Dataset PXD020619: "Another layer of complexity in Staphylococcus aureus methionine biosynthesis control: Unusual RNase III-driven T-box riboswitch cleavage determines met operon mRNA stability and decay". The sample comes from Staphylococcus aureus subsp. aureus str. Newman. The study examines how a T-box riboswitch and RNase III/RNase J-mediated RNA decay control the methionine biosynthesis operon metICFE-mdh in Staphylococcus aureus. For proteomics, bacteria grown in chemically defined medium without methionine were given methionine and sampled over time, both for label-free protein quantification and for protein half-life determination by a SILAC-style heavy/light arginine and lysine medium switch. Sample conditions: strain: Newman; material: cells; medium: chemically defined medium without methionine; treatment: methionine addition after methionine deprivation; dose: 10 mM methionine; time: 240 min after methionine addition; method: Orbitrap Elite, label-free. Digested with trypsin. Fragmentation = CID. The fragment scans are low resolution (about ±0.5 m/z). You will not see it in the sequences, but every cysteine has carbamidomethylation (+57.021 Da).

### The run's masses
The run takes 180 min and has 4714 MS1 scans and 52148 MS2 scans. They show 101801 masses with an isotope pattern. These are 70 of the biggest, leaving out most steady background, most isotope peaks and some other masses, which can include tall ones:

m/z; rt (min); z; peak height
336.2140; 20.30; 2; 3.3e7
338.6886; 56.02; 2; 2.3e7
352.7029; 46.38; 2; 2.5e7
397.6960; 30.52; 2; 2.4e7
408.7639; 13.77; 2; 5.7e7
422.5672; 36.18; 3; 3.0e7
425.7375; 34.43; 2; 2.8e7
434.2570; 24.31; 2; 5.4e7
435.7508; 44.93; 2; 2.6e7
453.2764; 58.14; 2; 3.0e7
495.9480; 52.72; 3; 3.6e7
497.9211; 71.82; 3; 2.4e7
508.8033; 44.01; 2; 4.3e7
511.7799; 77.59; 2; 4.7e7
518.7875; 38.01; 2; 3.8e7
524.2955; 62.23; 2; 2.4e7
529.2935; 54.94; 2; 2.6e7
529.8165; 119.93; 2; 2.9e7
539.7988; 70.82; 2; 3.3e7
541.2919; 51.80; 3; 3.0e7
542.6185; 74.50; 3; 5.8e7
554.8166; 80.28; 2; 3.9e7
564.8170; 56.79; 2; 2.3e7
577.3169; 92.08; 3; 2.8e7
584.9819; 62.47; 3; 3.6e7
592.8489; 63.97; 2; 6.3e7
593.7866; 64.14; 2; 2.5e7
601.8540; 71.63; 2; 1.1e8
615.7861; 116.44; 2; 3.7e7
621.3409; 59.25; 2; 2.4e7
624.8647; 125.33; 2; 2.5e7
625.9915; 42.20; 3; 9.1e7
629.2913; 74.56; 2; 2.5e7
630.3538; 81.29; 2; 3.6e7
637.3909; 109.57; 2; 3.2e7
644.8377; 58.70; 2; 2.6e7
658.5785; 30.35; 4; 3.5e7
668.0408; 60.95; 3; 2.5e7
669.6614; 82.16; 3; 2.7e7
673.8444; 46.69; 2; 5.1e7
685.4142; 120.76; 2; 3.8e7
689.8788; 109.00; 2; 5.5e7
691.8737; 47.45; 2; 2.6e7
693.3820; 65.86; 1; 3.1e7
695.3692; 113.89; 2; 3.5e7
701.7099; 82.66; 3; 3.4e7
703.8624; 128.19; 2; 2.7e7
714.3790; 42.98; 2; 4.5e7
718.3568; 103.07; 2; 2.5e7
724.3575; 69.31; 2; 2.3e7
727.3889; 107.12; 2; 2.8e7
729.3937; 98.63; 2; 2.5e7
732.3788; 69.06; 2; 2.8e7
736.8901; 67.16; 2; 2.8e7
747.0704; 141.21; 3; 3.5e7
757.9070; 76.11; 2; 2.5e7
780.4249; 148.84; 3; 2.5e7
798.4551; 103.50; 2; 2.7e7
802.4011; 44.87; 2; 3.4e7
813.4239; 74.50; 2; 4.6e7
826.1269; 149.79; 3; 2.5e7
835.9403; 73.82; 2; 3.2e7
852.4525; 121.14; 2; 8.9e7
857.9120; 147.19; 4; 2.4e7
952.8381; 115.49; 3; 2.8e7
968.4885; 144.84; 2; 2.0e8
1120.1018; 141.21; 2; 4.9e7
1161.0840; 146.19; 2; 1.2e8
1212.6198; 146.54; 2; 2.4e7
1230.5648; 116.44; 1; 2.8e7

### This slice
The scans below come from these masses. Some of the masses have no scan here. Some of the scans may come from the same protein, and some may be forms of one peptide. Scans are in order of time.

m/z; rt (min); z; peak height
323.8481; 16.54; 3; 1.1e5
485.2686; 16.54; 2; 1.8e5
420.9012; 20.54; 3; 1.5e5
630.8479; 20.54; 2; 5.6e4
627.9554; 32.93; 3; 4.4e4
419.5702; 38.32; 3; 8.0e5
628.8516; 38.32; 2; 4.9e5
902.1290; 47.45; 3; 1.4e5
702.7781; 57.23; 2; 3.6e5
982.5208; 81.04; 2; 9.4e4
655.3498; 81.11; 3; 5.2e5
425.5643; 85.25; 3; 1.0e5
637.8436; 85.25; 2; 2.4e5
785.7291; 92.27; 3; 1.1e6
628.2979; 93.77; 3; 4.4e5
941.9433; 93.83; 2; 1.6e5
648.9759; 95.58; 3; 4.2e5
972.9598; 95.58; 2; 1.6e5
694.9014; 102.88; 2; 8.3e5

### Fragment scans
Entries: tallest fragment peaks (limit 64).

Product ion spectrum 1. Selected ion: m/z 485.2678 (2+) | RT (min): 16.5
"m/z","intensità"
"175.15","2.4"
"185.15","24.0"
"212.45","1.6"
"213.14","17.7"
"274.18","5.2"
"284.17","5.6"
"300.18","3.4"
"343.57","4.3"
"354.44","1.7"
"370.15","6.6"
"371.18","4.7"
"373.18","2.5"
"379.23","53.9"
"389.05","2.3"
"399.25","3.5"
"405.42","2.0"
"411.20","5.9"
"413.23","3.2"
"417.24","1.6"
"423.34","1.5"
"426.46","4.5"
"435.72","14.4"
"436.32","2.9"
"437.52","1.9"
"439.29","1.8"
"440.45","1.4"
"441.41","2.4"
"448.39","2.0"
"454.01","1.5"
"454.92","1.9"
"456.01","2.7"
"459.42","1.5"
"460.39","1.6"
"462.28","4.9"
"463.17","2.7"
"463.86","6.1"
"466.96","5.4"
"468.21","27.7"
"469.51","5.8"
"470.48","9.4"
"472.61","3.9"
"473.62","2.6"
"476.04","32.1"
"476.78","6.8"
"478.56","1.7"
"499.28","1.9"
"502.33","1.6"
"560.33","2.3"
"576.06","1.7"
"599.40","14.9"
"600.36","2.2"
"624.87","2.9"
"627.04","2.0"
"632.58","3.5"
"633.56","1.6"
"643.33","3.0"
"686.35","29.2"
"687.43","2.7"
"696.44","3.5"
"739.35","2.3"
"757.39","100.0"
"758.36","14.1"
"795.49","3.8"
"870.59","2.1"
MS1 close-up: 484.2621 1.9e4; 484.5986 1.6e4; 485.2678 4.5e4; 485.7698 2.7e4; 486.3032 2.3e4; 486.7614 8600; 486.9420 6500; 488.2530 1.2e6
Top candidate: VIASMGHVR
How sure: very high, 99%
From: DNA topoisomerase 1 (topA, Q99UM1)
Peak annotations: 175.15 y1; 274.18 y2; 411.20 y3; 468.21 y4; 599.40 y5; 300.18 y5^2; 686.35 y6; 757.39 y7; 379.23 y7^2; 870.59 y8; 435.72 y8^2; 213.14 b2; 284.17 b3; 696.44 b7; 795.49 b8; 739.35 y7-H2O; 185.15 a2; 476.04 prec-H2O^2; 600.36 y5 M+1; 687.43 y6 M+1; 758.36 y7 M+1

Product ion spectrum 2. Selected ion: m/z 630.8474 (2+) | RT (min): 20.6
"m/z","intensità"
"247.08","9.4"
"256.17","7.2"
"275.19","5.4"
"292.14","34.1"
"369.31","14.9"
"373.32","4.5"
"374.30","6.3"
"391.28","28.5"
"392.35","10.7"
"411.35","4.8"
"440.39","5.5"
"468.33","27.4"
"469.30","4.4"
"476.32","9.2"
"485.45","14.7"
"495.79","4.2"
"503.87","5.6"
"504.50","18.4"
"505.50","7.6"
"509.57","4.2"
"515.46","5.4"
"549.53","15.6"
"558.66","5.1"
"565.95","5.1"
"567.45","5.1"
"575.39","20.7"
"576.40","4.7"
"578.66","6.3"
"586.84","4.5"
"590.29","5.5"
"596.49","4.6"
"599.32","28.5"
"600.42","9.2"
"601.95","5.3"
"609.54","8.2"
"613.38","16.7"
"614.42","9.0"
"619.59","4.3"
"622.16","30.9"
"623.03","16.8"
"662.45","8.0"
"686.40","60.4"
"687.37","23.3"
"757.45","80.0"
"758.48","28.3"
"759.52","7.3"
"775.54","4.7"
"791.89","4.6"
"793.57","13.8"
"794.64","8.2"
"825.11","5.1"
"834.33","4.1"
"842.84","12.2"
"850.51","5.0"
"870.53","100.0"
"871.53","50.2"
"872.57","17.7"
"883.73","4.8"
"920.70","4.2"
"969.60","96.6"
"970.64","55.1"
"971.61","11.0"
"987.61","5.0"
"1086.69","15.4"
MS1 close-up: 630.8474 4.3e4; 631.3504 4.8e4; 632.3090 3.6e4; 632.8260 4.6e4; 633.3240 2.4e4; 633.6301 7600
Relative to scan 1, the neutral mass is about 291.16 Da heavier. Recurring here: scan 1's y3, y4, y5, y6, y7 and y8. Shifted by that mass: that scan's b2 to 504.50 (b4 here), b3 to 575.39 (b5 here), b7 to 987.61 (b9 here), b8 to 1086.69 (b10 here).
Top candidate: YKVIASMGHVR
How sure: very high, 99%
From: DNA topoisomerase 1 (topA, Q99UM1)
Peak annotations: 411.35 y3; 468.33 y4; 599.32 y5; 686.40 y6; 757.45 y7; 870.53 y8; 969.60 y9; 549.53 y10^2; 292.14 b2; 391.28 b3; 504.50 b4; 575.39 b5; 662.45 b6; 793.57 b7; 850.51 b8; 987.61 b9; 1086.69 b10; 256.17 y2-H2O; 275.19 b2-NH3; 373.32 b3-H2O; 374.30 b3-NH3; 775.54 b7-H2O; 476.32 a4 or y9-H2O^2; 485.45 y9^2 or b9-H2O^2; 622.16 prec-H2O^2; 392.35 b3 M+1; 469.30 y4 M+1; 505.50 b4 M+1; 576.40 b5 M+1; 600.42 y5 M+1; 687.37 y6 M+1; 758.48 y7 M+1; 794.64 b7 M+1; 871.53 y8 M+1; 970.64 y9 M+1

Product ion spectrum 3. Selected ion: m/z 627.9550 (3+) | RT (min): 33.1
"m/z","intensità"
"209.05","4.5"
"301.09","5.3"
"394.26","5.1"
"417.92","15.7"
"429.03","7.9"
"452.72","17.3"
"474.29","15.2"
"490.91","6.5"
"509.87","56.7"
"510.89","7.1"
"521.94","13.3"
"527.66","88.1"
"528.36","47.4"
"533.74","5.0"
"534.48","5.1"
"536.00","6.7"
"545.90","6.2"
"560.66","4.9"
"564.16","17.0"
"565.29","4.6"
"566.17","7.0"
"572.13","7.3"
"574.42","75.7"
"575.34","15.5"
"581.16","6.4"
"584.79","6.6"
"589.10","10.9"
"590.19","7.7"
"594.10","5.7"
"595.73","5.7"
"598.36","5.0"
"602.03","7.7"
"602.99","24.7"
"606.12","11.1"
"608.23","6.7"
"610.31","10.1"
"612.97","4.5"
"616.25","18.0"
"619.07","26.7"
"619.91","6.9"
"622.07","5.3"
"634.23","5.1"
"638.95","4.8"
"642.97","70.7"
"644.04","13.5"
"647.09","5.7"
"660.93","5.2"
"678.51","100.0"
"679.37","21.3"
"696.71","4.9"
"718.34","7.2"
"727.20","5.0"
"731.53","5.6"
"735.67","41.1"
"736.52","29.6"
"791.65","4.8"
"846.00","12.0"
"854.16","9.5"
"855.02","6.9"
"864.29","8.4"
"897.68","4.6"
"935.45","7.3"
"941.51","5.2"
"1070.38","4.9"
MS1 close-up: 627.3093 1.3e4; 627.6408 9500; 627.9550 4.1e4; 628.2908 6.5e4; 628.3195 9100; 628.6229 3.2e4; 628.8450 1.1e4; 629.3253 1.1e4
Top candidate: (-17.03)-QGDQDAHEAIRPSSTMR
How sure: very high, 99%
From: DNA topoisomerase 1 (topA, Q99UM1)
Peak annotations: 678.51 y6; 417.92 y7^2; 474.29 y8^2; 509.87 y9^2; 574.42 y10^2; 642.97 y11^2; 598.36 b6; 735.67 b7; 935.45 b9; 602.99 b11^2; 679.37 y6 M+1

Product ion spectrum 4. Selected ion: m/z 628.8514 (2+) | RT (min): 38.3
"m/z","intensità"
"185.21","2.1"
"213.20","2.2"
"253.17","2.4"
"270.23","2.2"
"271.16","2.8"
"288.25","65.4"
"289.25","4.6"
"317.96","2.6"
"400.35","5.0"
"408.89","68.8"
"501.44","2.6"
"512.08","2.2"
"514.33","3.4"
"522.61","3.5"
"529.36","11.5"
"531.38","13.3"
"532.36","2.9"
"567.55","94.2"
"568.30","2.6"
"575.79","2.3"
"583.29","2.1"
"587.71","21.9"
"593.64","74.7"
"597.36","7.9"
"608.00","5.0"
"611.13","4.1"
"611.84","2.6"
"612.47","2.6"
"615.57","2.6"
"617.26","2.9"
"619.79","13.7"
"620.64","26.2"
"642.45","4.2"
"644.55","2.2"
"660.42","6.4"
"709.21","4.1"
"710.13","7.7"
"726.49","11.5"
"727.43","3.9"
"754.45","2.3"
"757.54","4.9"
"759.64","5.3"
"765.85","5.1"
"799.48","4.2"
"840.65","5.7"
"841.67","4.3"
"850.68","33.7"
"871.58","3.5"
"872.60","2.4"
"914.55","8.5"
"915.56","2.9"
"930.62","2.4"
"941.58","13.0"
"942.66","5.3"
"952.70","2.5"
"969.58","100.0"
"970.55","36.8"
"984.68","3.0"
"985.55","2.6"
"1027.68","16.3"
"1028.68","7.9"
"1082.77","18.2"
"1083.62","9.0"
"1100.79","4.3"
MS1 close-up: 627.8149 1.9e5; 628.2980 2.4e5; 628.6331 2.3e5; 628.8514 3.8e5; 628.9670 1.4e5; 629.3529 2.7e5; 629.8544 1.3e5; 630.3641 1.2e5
Top candidate: LVIDRENEIR
How sure: very high, 99%
From: DNA topoisomerase 1 (topA, Q99UM1)
Peak annotations: 288.25 y2; 531.38 y4; 660.42 y5; 408.89 y6^2; 213.20 b2; 597.36 b5; 726.49 b6; 840.65 b7; 969.58 b8; 1082.77 b9; 270.23 y2-H2O; 271.16 y2-NH3; 642.45 y5-H2O; 799.48 y6-NH3; 914.55 y7-NH3; 1027.68 y8-NH3; 185.21 a2; 941.58 a8; 619.79 prec-H2O^2; 532.36 y4 M+1; 727.43 b6 M+1; 915.56 y7-NH3 M+1; 970.55 b8 M+1; 1028.68 y8-NH3 M+1; 1083.62 b9 M+1

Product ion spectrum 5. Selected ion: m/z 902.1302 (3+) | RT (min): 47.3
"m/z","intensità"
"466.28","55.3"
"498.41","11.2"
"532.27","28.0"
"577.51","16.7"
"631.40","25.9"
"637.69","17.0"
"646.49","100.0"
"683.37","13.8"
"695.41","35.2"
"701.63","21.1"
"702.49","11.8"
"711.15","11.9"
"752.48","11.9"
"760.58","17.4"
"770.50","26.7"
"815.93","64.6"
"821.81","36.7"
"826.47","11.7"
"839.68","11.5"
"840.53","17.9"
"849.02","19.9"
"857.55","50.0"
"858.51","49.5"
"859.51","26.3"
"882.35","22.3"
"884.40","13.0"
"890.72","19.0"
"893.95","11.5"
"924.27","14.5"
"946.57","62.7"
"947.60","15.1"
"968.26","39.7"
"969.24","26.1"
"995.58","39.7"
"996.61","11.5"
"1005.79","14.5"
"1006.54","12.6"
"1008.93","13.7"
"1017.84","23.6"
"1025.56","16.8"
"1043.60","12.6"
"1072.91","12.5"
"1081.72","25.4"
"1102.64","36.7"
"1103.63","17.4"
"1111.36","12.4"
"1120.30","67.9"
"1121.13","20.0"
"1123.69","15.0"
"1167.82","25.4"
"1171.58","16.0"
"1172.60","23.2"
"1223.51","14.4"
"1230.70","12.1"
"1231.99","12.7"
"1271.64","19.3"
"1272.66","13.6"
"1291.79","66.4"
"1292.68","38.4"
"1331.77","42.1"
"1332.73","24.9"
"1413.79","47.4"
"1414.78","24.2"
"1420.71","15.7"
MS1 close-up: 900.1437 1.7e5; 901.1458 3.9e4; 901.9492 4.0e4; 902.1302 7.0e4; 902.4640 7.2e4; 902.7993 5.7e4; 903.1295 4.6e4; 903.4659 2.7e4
Top candidate: LEQGDKVTATQIEPAQHYTQPPPR
How sure: very high, 99%
From: DNA topoisomerase 1 (topA, Q99UM1)
Peak annotations: 466.28 y4; 695.41 y6; 858.51 y7; 995.58 y8; 498.41 y8^2; 1123.69 y9; 1291.79 y11; 646.49 y11^2; 1420.71 y12; 711.15 y12^2; 882.35 y15^2; 968.26 y17^2; 1017.84 y18^2; 1081.72 y19^2; 1167.82 y21^2; 1231.99 y22^2; 821.81 y22^3; 770.50 b7; 1043.60 b10; 1171.58 b11; 1413.79 b13; 924.27 b17^2; 1005.79 b18^2; 1120.30 b20^2; 840.53 y7-H2O; 752.48 b7-H2O; 1025.56 b10-H2O; 859.51 y7 M+1; 996.61 y8 M+1; 1292.68 y11 M+1; 1414.78 b13 M+1

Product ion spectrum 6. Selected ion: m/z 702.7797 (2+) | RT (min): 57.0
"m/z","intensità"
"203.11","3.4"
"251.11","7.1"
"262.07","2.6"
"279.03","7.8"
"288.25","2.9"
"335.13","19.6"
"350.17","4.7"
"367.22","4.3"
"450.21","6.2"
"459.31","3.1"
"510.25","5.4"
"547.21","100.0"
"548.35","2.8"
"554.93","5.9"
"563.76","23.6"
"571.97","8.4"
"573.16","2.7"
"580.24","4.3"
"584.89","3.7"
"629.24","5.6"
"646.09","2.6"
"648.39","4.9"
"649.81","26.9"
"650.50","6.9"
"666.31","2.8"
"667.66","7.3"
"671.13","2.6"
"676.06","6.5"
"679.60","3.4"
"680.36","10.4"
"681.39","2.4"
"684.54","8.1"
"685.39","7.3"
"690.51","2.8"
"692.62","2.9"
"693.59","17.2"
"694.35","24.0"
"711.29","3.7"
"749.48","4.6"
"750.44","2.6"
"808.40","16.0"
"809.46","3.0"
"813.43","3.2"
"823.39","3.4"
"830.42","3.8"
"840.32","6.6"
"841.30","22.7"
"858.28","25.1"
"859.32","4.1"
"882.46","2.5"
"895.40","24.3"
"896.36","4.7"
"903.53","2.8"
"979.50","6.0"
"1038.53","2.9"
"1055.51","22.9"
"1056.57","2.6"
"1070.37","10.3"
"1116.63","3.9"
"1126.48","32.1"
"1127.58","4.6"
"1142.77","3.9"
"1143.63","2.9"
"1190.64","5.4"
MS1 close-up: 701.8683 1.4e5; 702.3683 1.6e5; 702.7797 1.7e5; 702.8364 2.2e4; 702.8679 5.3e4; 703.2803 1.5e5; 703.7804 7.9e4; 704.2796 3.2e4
Top candidate: FMACSNFPDCR
How sure: very high, 99%
From: DNA topoisomerase 1 (topA, Q99UM1)
Peak annotations: 335.13 y2; 450.21 y3; 547.21 y4; 694.35 y5; 808.40 y6; 895.40 y7; 1055.51 y8; 1126.48 y9; 563.76 y9^2; 629.24 y10^2; 350.17 b3; 510.25 b4; 711.29 b6; 858.28 b7; 1070.37 b9; 840.32 b7-H2O; 841.30 b7-NH3; 251.11 a2; 693.59 prec-H2O^2; 548.35 y4 M+1; 809.46 y6 M+1; 859.32 b7 M+1; 896.36 y7 M+1; 1056.57 y8 M+1; 1127.58 y9 M+1

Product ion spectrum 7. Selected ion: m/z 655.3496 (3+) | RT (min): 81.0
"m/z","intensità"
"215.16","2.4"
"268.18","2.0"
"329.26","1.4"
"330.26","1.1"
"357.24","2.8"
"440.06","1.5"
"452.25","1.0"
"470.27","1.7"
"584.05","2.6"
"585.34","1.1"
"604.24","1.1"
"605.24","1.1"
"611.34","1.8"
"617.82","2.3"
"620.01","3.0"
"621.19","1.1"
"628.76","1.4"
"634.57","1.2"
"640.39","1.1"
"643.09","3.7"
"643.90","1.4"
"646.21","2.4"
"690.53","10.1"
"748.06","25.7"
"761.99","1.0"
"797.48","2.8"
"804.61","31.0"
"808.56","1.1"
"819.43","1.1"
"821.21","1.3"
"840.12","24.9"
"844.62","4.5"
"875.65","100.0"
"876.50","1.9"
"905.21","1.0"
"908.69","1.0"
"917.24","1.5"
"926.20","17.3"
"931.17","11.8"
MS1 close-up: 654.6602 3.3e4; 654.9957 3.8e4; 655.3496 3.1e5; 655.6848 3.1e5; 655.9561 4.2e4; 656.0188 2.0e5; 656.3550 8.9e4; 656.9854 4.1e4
Top candidate: ITAALDGDQFEITNVTKK
How sure: high, 90%
From: DNA topoisomerase 1 (topA, Q99UM1)
Peak annotations: 748.06 y13^2; 804.61 y14^2; 840.12 y15^2; 875.65 y16^2; 584.05 y16^3; 926.20 y17^2; 617.82 y17^3; 215.16 b2; 357.24 b4; 690.53 y6 or y12^2

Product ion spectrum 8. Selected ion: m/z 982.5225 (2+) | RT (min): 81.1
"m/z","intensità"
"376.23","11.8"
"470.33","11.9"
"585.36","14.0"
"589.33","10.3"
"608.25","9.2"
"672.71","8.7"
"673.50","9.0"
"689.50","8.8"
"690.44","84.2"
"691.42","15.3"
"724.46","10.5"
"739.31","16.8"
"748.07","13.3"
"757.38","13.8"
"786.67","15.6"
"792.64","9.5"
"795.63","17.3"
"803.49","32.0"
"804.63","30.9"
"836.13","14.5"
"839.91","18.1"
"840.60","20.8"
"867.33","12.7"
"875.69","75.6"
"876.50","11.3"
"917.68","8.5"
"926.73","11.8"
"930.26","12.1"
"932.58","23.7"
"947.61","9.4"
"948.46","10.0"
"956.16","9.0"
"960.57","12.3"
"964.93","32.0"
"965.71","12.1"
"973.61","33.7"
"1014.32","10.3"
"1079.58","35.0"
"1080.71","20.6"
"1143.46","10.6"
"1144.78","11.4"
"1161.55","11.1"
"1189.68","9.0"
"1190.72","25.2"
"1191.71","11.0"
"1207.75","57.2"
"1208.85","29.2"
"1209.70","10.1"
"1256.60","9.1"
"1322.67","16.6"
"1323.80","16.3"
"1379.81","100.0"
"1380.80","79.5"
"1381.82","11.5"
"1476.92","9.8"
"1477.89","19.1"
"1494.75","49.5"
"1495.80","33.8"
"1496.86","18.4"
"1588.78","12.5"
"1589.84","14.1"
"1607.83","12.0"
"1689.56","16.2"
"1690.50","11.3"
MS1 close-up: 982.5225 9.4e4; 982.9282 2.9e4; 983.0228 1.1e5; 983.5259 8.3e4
Same neutral mass as scan 7, at another charge and at about the same time. Shared peaks include scan 7's y13^2, y15^2 and y16^2.
Top candidate: ITAALDGDQFEITNVTKK
How sure: very high, 99%
From: DNA topoisomerase 1 (topA, Q99UM1)
Peak annotations: 376.23 y3; 589.33 y5; 690.44 y6; 803.49 y7; 932.58 y8; 1079.58 y9; 1207.75 y10; 1322.67 y11; 1379.81 y12; 1494.75 y13; 748.07 y13^2; 1607.83 y14; 839.91 y15^2; 875.69 y16^2; 470.33 b5; 585.36 b6; 757.38 b8; 1161.55 b11; 1588.78 b15; 1189.68 y10-H2O; 1589.84 y14-H2O; 739.31 b8-H2O; 1143.46 b11-H2O; 1256.60 b12-H2O; 973.61 prec-H2O^2; 691.42 y6 M+1; 1080.71 y9 M+1; 1208.85 y10 M+1; 1323.80 y11 M+1; 1380.80 y12 M+1; 1495.80 y13 M+1

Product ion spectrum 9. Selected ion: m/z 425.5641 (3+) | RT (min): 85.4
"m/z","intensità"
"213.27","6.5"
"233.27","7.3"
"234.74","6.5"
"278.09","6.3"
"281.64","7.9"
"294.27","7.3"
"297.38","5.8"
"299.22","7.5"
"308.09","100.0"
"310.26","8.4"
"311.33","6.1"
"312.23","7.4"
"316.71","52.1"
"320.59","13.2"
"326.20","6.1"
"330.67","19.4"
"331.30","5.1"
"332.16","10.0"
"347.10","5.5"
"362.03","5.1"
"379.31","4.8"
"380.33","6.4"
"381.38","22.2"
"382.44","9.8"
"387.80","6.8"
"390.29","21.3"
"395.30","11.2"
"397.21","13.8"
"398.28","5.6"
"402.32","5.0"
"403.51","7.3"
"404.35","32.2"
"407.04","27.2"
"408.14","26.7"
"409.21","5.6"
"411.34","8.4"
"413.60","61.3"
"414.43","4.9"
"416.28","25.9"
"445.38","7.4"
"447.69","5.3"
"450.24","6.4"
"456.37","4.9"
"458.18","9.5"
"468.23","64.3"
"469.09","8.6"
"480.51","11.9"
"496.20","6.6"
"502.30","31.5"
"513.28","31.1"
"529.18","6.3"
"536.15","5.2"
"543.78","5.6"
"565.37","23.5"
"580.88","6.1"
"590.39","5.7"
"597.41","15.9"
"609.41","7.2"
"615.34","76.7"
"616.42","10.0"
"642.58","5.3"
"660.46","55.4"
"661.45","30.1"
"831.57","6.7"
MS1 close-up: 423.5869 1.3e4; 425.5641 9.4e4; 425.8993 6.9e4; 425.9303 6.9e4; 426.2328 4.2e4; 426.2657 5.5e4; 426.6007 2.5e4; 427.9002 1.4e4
Top candidate: KVIDGFFSSFK
How sure: very high, 99%
From: DNA topoisomerase 1 (topA, Q99UM1)
Peak annotations: 294.27 y2; 381.38 y3; 468.23 y4; 615.34 y5; 308.09 y5^2; 456.37 b4; 513.28 b5; 660.46 b6; 330.67 b6^2; 404.35 b7^2; 450.24 y4-H2O; 395.30 b7-H2O^2; 469.09 y4 M+1; 616.42 y5 M+1; 661.45 b6 M+1

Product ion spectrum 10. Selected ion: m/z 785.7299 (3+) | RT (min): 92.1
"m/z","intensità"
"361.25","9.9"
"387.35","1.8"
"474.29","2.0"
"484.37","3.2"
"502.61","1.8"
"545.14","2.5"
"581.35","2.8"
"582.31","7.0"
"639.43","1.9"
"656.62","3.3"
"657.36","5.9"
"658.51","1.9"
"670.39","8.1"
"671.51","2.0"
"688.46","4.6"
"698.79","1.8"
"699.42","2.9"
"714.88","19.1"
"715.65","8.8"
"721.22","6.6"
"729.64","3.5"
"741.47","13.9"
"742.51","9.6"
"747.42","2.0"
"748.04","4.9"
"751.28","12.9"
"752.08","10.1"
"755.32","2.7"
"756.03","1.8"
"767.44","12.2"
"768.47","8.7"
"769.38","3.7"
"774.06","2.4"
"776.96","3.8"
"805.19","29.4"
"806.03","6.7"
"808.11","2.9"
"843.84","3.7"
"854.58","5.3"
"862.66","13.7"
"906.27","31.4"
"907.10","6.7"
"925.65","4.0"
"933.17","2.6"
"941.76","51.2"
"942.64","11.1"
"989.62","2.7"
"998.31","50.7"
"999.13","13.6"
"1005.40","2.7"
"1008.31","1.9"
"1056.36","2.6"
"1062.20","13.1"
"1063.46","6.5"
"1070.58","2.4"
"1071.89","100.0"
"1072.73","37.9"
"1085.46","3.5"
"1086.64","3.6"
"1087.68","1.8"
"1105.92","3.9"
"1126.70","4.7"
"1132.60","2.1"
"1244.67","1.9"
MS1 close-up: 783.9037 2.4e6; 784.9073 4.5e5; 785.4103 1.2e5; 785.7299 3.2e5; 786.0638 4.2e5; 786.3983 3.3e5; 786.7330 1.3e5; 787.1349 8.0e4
Top candidate: NVFLASDPDREGEAIAWHLSK
How sure: very high, 99%
From: DNA topoisomerase 1 (topA, Q99UM1)
Peak annotations: 484.37 y4; 670.39 y5; 741.47 y6; 854.58 y7; 925.65 y8; 805.19 y14^2; 862.66 y15^2; 906.27 y16^2; 941.76 y17^2; 998.31 y18^2; 1071.89 y19^2; 714.88 y19^3; 361.25 b3; 474.29 b4; 747.42 b7; 1244.67 b11; 751.28 b14^2; 808.11 b15^2; 671.51 y5 M+1

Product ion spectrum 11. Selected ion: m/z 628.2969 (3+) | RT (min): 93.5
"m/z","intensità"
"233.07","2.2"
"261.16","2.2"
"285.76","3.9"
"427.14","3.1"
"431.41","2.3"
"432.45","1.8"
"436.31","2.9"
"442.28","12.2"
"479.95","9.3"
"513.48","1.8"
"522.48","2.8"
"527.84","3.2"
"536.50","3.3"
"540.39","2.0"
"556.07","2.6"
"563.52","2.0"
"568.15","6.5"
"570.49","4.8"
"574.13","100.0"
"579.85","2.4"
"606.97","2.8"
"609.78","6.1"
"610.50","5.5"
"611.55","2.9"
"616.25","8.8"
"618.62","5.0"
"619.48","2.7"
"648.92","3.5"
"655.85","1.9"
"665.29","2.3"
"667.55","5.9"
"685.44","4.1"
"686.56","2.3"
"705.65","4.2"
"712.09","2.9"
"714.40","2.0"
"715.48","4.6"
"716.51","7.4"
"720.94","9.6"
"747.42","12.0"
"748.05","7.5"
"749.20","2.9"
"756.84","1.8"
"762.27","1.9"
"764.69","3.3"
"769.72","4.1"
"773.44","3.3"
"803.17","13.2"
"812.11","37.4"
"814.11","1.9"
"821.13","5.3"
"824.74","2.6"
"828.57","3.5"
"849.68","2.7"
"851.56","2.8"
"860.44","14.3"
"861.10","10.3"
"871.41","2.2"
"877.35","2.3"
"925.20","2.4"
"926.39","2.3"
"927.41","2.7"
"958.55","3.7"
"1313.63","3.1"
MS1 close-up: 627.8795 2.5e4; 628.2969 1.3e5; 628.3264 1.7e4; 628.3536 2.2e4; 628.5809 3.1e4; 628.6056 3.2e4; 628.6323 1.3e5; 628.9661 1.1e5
Top candidate: YPECDFISWDKPIGR
How sure: very high, 99%
From: DNA topoisomerase 1 (topA, Q99UM1)
Peak annotations: 442.28 y4; 570.49 y5; 685.44 y6; 436.31 y7^2; 958.55 y8; 479.95 y8^2; 536.50 y9^2; 609.78 y10^2; 747.42 y12^2; 812.11 y13^2; 860.44 y14^2; 574.13 y14^3; 261.16 b2; 665.29 b5; 1313.63 b10; 803.17 y13-H2O^2; 233.07 a2; 686.56 y6 M+1

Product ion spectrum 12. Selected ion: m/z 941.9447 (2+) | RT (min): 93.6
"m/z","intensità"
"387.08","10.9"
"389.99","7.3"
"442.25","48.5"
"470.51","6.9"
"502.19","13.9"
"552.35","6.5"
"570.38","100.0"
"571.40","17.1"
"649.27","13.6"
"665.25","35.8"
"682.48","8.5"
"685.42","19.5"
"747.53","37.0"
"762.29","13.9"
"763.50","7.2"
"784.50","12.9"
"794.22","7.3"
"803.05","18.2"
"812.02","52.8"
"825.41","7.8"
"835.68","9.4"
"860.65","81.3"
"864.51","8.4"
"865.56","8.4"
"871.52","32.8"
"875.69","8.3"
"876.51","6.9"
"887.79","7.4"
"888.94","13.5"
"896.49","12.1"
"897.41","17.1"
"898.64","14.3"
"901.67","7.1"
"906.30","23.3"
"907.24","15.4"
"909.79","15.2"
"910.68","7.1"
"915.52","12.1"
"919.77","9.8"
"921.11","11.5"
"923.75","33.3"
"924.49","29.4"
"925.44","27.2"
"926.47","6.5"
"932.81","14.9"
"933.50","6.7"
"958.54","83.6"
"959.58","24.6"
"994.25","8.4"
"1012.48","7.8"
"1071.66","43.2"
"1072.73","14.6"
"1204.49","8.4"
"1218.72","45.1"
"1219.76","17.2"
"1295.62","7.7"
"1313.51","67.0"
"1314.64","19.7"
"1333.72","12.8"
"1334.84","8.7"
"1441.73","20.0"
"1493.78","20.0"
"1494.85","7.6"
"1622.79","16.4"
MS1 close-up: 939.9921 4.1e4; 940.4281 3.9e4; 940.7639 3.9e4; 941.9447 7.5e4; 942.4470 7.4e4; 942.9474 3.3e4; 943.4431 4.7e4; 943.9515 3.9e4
The same neutral mass as scan 11, in a different charge state and at about the same time. The peaks in common include that scan's b10, y4, y5, y6, y8, y12^2, y13^2 and y14^2.
Top candidate: YPECDFISWDKPIGR
How sure: very high, 99%
From: DNA topoisomerase 1 (topA, Q99UM1)
Peak annotations: 442.25 y4; 570.38 y5; 685.42 y6; 871.52 y7; 958.54 y8; 1071.66 y9; 1218.72 y10; 1333.72 y11; 1493.78 y12; 747.53 y12^2; 1622.79 y13; 812.02 y13^2; 860.65 y14^2; 665.25 b5; 925.44 b7; 1012.48 b8; 1313.51 b10; 1441.73 b11; 552.35 y5-H2O; 803.05 y13-H2O^2; 794.22 b6-H2O; 1295.62 b10-H2O; 897.41 a7; 932.81 prec-H2O^2; 571.40 y5 M+1; 926.47 b7 M+1; 959.58 y8 M+1; 1072.73 y9 M+1; 1219.76 y10 M+1; 1314.64 b10 M+1; 1334.84 y11 M+1; 1494.85 y12 M+1

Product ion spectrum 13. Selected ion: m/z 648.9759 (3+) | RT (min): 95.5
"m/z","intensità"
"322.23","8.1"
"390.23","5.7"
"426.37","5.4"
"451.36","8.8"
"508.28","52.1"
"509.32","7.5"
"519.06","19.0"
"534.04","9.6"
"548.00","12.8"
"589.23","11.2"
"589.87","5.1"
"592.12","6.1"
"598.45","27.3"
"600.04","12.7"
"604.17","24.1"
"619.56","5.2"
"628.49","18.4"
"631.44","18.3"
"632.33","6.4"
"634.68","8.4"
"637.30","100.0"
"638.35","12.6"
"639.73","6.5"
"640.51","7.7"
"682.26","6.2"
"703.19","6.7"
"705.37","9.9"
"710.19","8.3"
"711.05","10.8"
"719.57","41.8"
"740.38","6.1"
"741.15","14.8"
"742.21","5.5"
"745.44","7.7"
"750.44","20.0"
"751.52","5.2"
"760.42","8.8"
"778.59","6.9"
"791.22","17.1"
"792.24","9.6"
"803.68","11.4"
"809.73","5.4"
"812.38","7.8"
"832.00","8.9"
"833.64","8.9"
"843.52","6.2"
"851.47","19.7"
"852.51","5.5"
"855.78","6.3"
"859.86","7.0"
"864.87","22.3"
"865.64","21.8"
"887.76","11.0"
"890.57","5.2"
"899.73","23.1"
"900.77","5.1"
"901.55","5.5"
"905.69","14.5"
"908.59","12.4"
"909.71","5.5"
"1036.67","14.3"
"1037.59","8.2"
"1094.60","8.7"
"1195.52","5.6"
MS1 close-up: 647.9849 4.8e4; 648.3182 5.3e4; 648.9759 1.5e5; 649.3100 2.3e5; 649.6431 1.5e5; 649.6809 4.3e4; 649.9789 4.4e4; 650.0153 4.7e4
Top candidate: NFKPEEYWTIEGEFR
How sure: very high, 99%
From: DNA topoisomerase 1 (topA, Q99UM1)
Peak annotations: 322.23 y2; 451.36 y3; 508.28 y4; 637.30 y5; 750.44 y6; 851.47 y7; 426.37 y7^2; 778.59 y12^2; 390.23 b3; 745.44 b6; 908.59 b7; 1094.60 b8; 548.00 b8^2; 1195.52 b9; 598.45 b9^2; 719.57 b11^2; 812.38 b13^2; 509.32 y4 M+1; 638.35 y5 M+1; 751.52 y6 M+1; 852.51 y7 M+1; 909.71 b7 M+1

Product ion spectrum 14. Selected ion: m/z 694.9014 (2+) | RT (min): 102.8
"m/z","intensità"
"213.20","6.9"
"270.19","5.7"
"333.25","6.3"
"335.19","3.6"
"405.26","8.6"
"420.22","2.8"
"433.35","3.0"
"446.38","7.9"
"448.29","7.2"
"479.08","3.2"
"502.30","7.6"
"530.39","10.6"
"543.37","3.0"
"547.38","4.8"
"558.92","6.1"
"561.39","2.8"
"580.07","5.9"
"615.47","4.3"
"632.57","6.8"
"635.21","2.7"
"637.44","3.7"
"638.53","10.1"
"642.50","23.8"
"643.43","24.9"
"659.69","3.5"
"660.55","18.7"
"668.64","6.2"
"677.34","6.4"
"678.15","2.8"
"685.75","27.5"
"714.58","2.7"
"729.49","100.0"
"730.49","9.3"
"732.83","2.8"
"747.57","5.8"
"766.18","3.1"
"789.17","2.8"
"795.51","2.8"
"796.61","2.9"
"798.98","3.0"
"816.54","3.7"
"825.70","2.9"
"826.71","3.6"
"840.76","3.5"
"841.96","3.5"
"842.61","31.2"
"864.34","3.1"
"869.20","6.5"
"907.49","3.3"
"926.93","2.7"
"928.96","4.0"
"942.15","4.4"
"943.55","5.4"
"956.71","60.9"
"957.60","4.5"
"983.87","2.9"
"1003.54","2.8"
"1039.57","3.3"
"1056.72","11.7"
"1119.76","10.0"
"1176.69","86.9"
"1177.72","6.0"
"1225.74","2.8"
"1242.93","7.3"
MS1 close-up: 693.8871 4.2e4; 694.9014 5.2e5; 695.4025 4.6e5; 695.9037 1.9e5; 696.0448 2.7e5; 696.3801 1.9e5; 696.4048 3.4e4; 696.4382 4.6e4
Top candidate: LVGYNISPVLWK
How sure: very high, 99%
From: DNA topoisomerase 1 (topA, Q99UM1)
Peak annotations: 333.25 y2; 446.38 y3; 642.50 y5; 729.49 y6; 842.61 y7; 956.71 y8; 1119.76 y9; 1176.69 y10; 638.53 y11^2; 213.20 b2; 270.19 b3; 433.35 b4; 547.38 b5; 660.55 b6; 747.57 b7; 943.55 b9; 1056.72 b10; 530.39 b5-NH3; 643.43 b6-NH3; 1225.74 b11-NH3; 405.26 a4; 816.54 a8; 685.75 prec-H2O^2; 957.60 y8 M+1; 1177.72 y10 M+1

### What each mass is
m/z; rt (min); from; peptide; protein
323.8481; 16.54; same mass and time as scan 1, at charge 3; VIASMGHVR; topA
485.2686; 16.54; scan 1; VIASMGHVR; topA
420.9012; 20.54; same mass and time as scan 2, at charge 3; YKVIASMGHVR; topA
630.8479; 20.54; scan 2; YKVIASMGHVR; topA
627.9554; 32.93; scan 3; (-17.03)-QGDQDAHEAIRPSSTMR; topA
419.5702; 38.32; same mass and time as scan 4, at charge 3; LVIDRENEIR; topA
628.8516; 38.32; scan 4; LVIDRENEIR; topA
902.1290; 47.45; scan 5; LEQGDKVTATQIEPAQHYTQPPPR; topA
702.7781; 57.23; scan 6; FMACSNFPDCR; topA
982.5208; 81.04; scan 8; ITAALDGDQFEITNVTKK; topA
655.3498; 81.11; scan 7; ITAALDGDQFEITNVTKK; topA
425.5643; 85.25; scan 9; KVIDGFFSSFK; topA
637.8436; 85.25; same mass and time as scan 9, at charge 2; KVIDGFFSSFK; topA
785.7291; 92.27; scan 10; NVFLASDPDREGEAIAWHLSK; topA
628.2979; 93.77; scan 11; YPECDFISWDKPIGR; topA
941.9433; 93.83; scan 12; YPECDFISWDKPIGR; topA
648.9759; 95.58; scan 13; NFKPEEYWTIEGEFR; topA
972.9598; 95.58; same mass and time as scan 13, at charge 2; NFKPEEYWTIEGEFR; topA
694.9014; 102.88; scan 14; LVGYNISPVLWK; topA

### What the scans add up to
- Scans 1, 2, 3, 4, 5, 6, 7, 8, 9, 10, 11, 12, 13 and 14: 12 peptides of DNA topoisomerase 1 (topA, Q99UM1). These scans cover residues 25-35, 76-96, 145-156, 174-198, 227-244, 336-352, 434-457, 543-553, 594-604 and 642-656 of its 689 residues.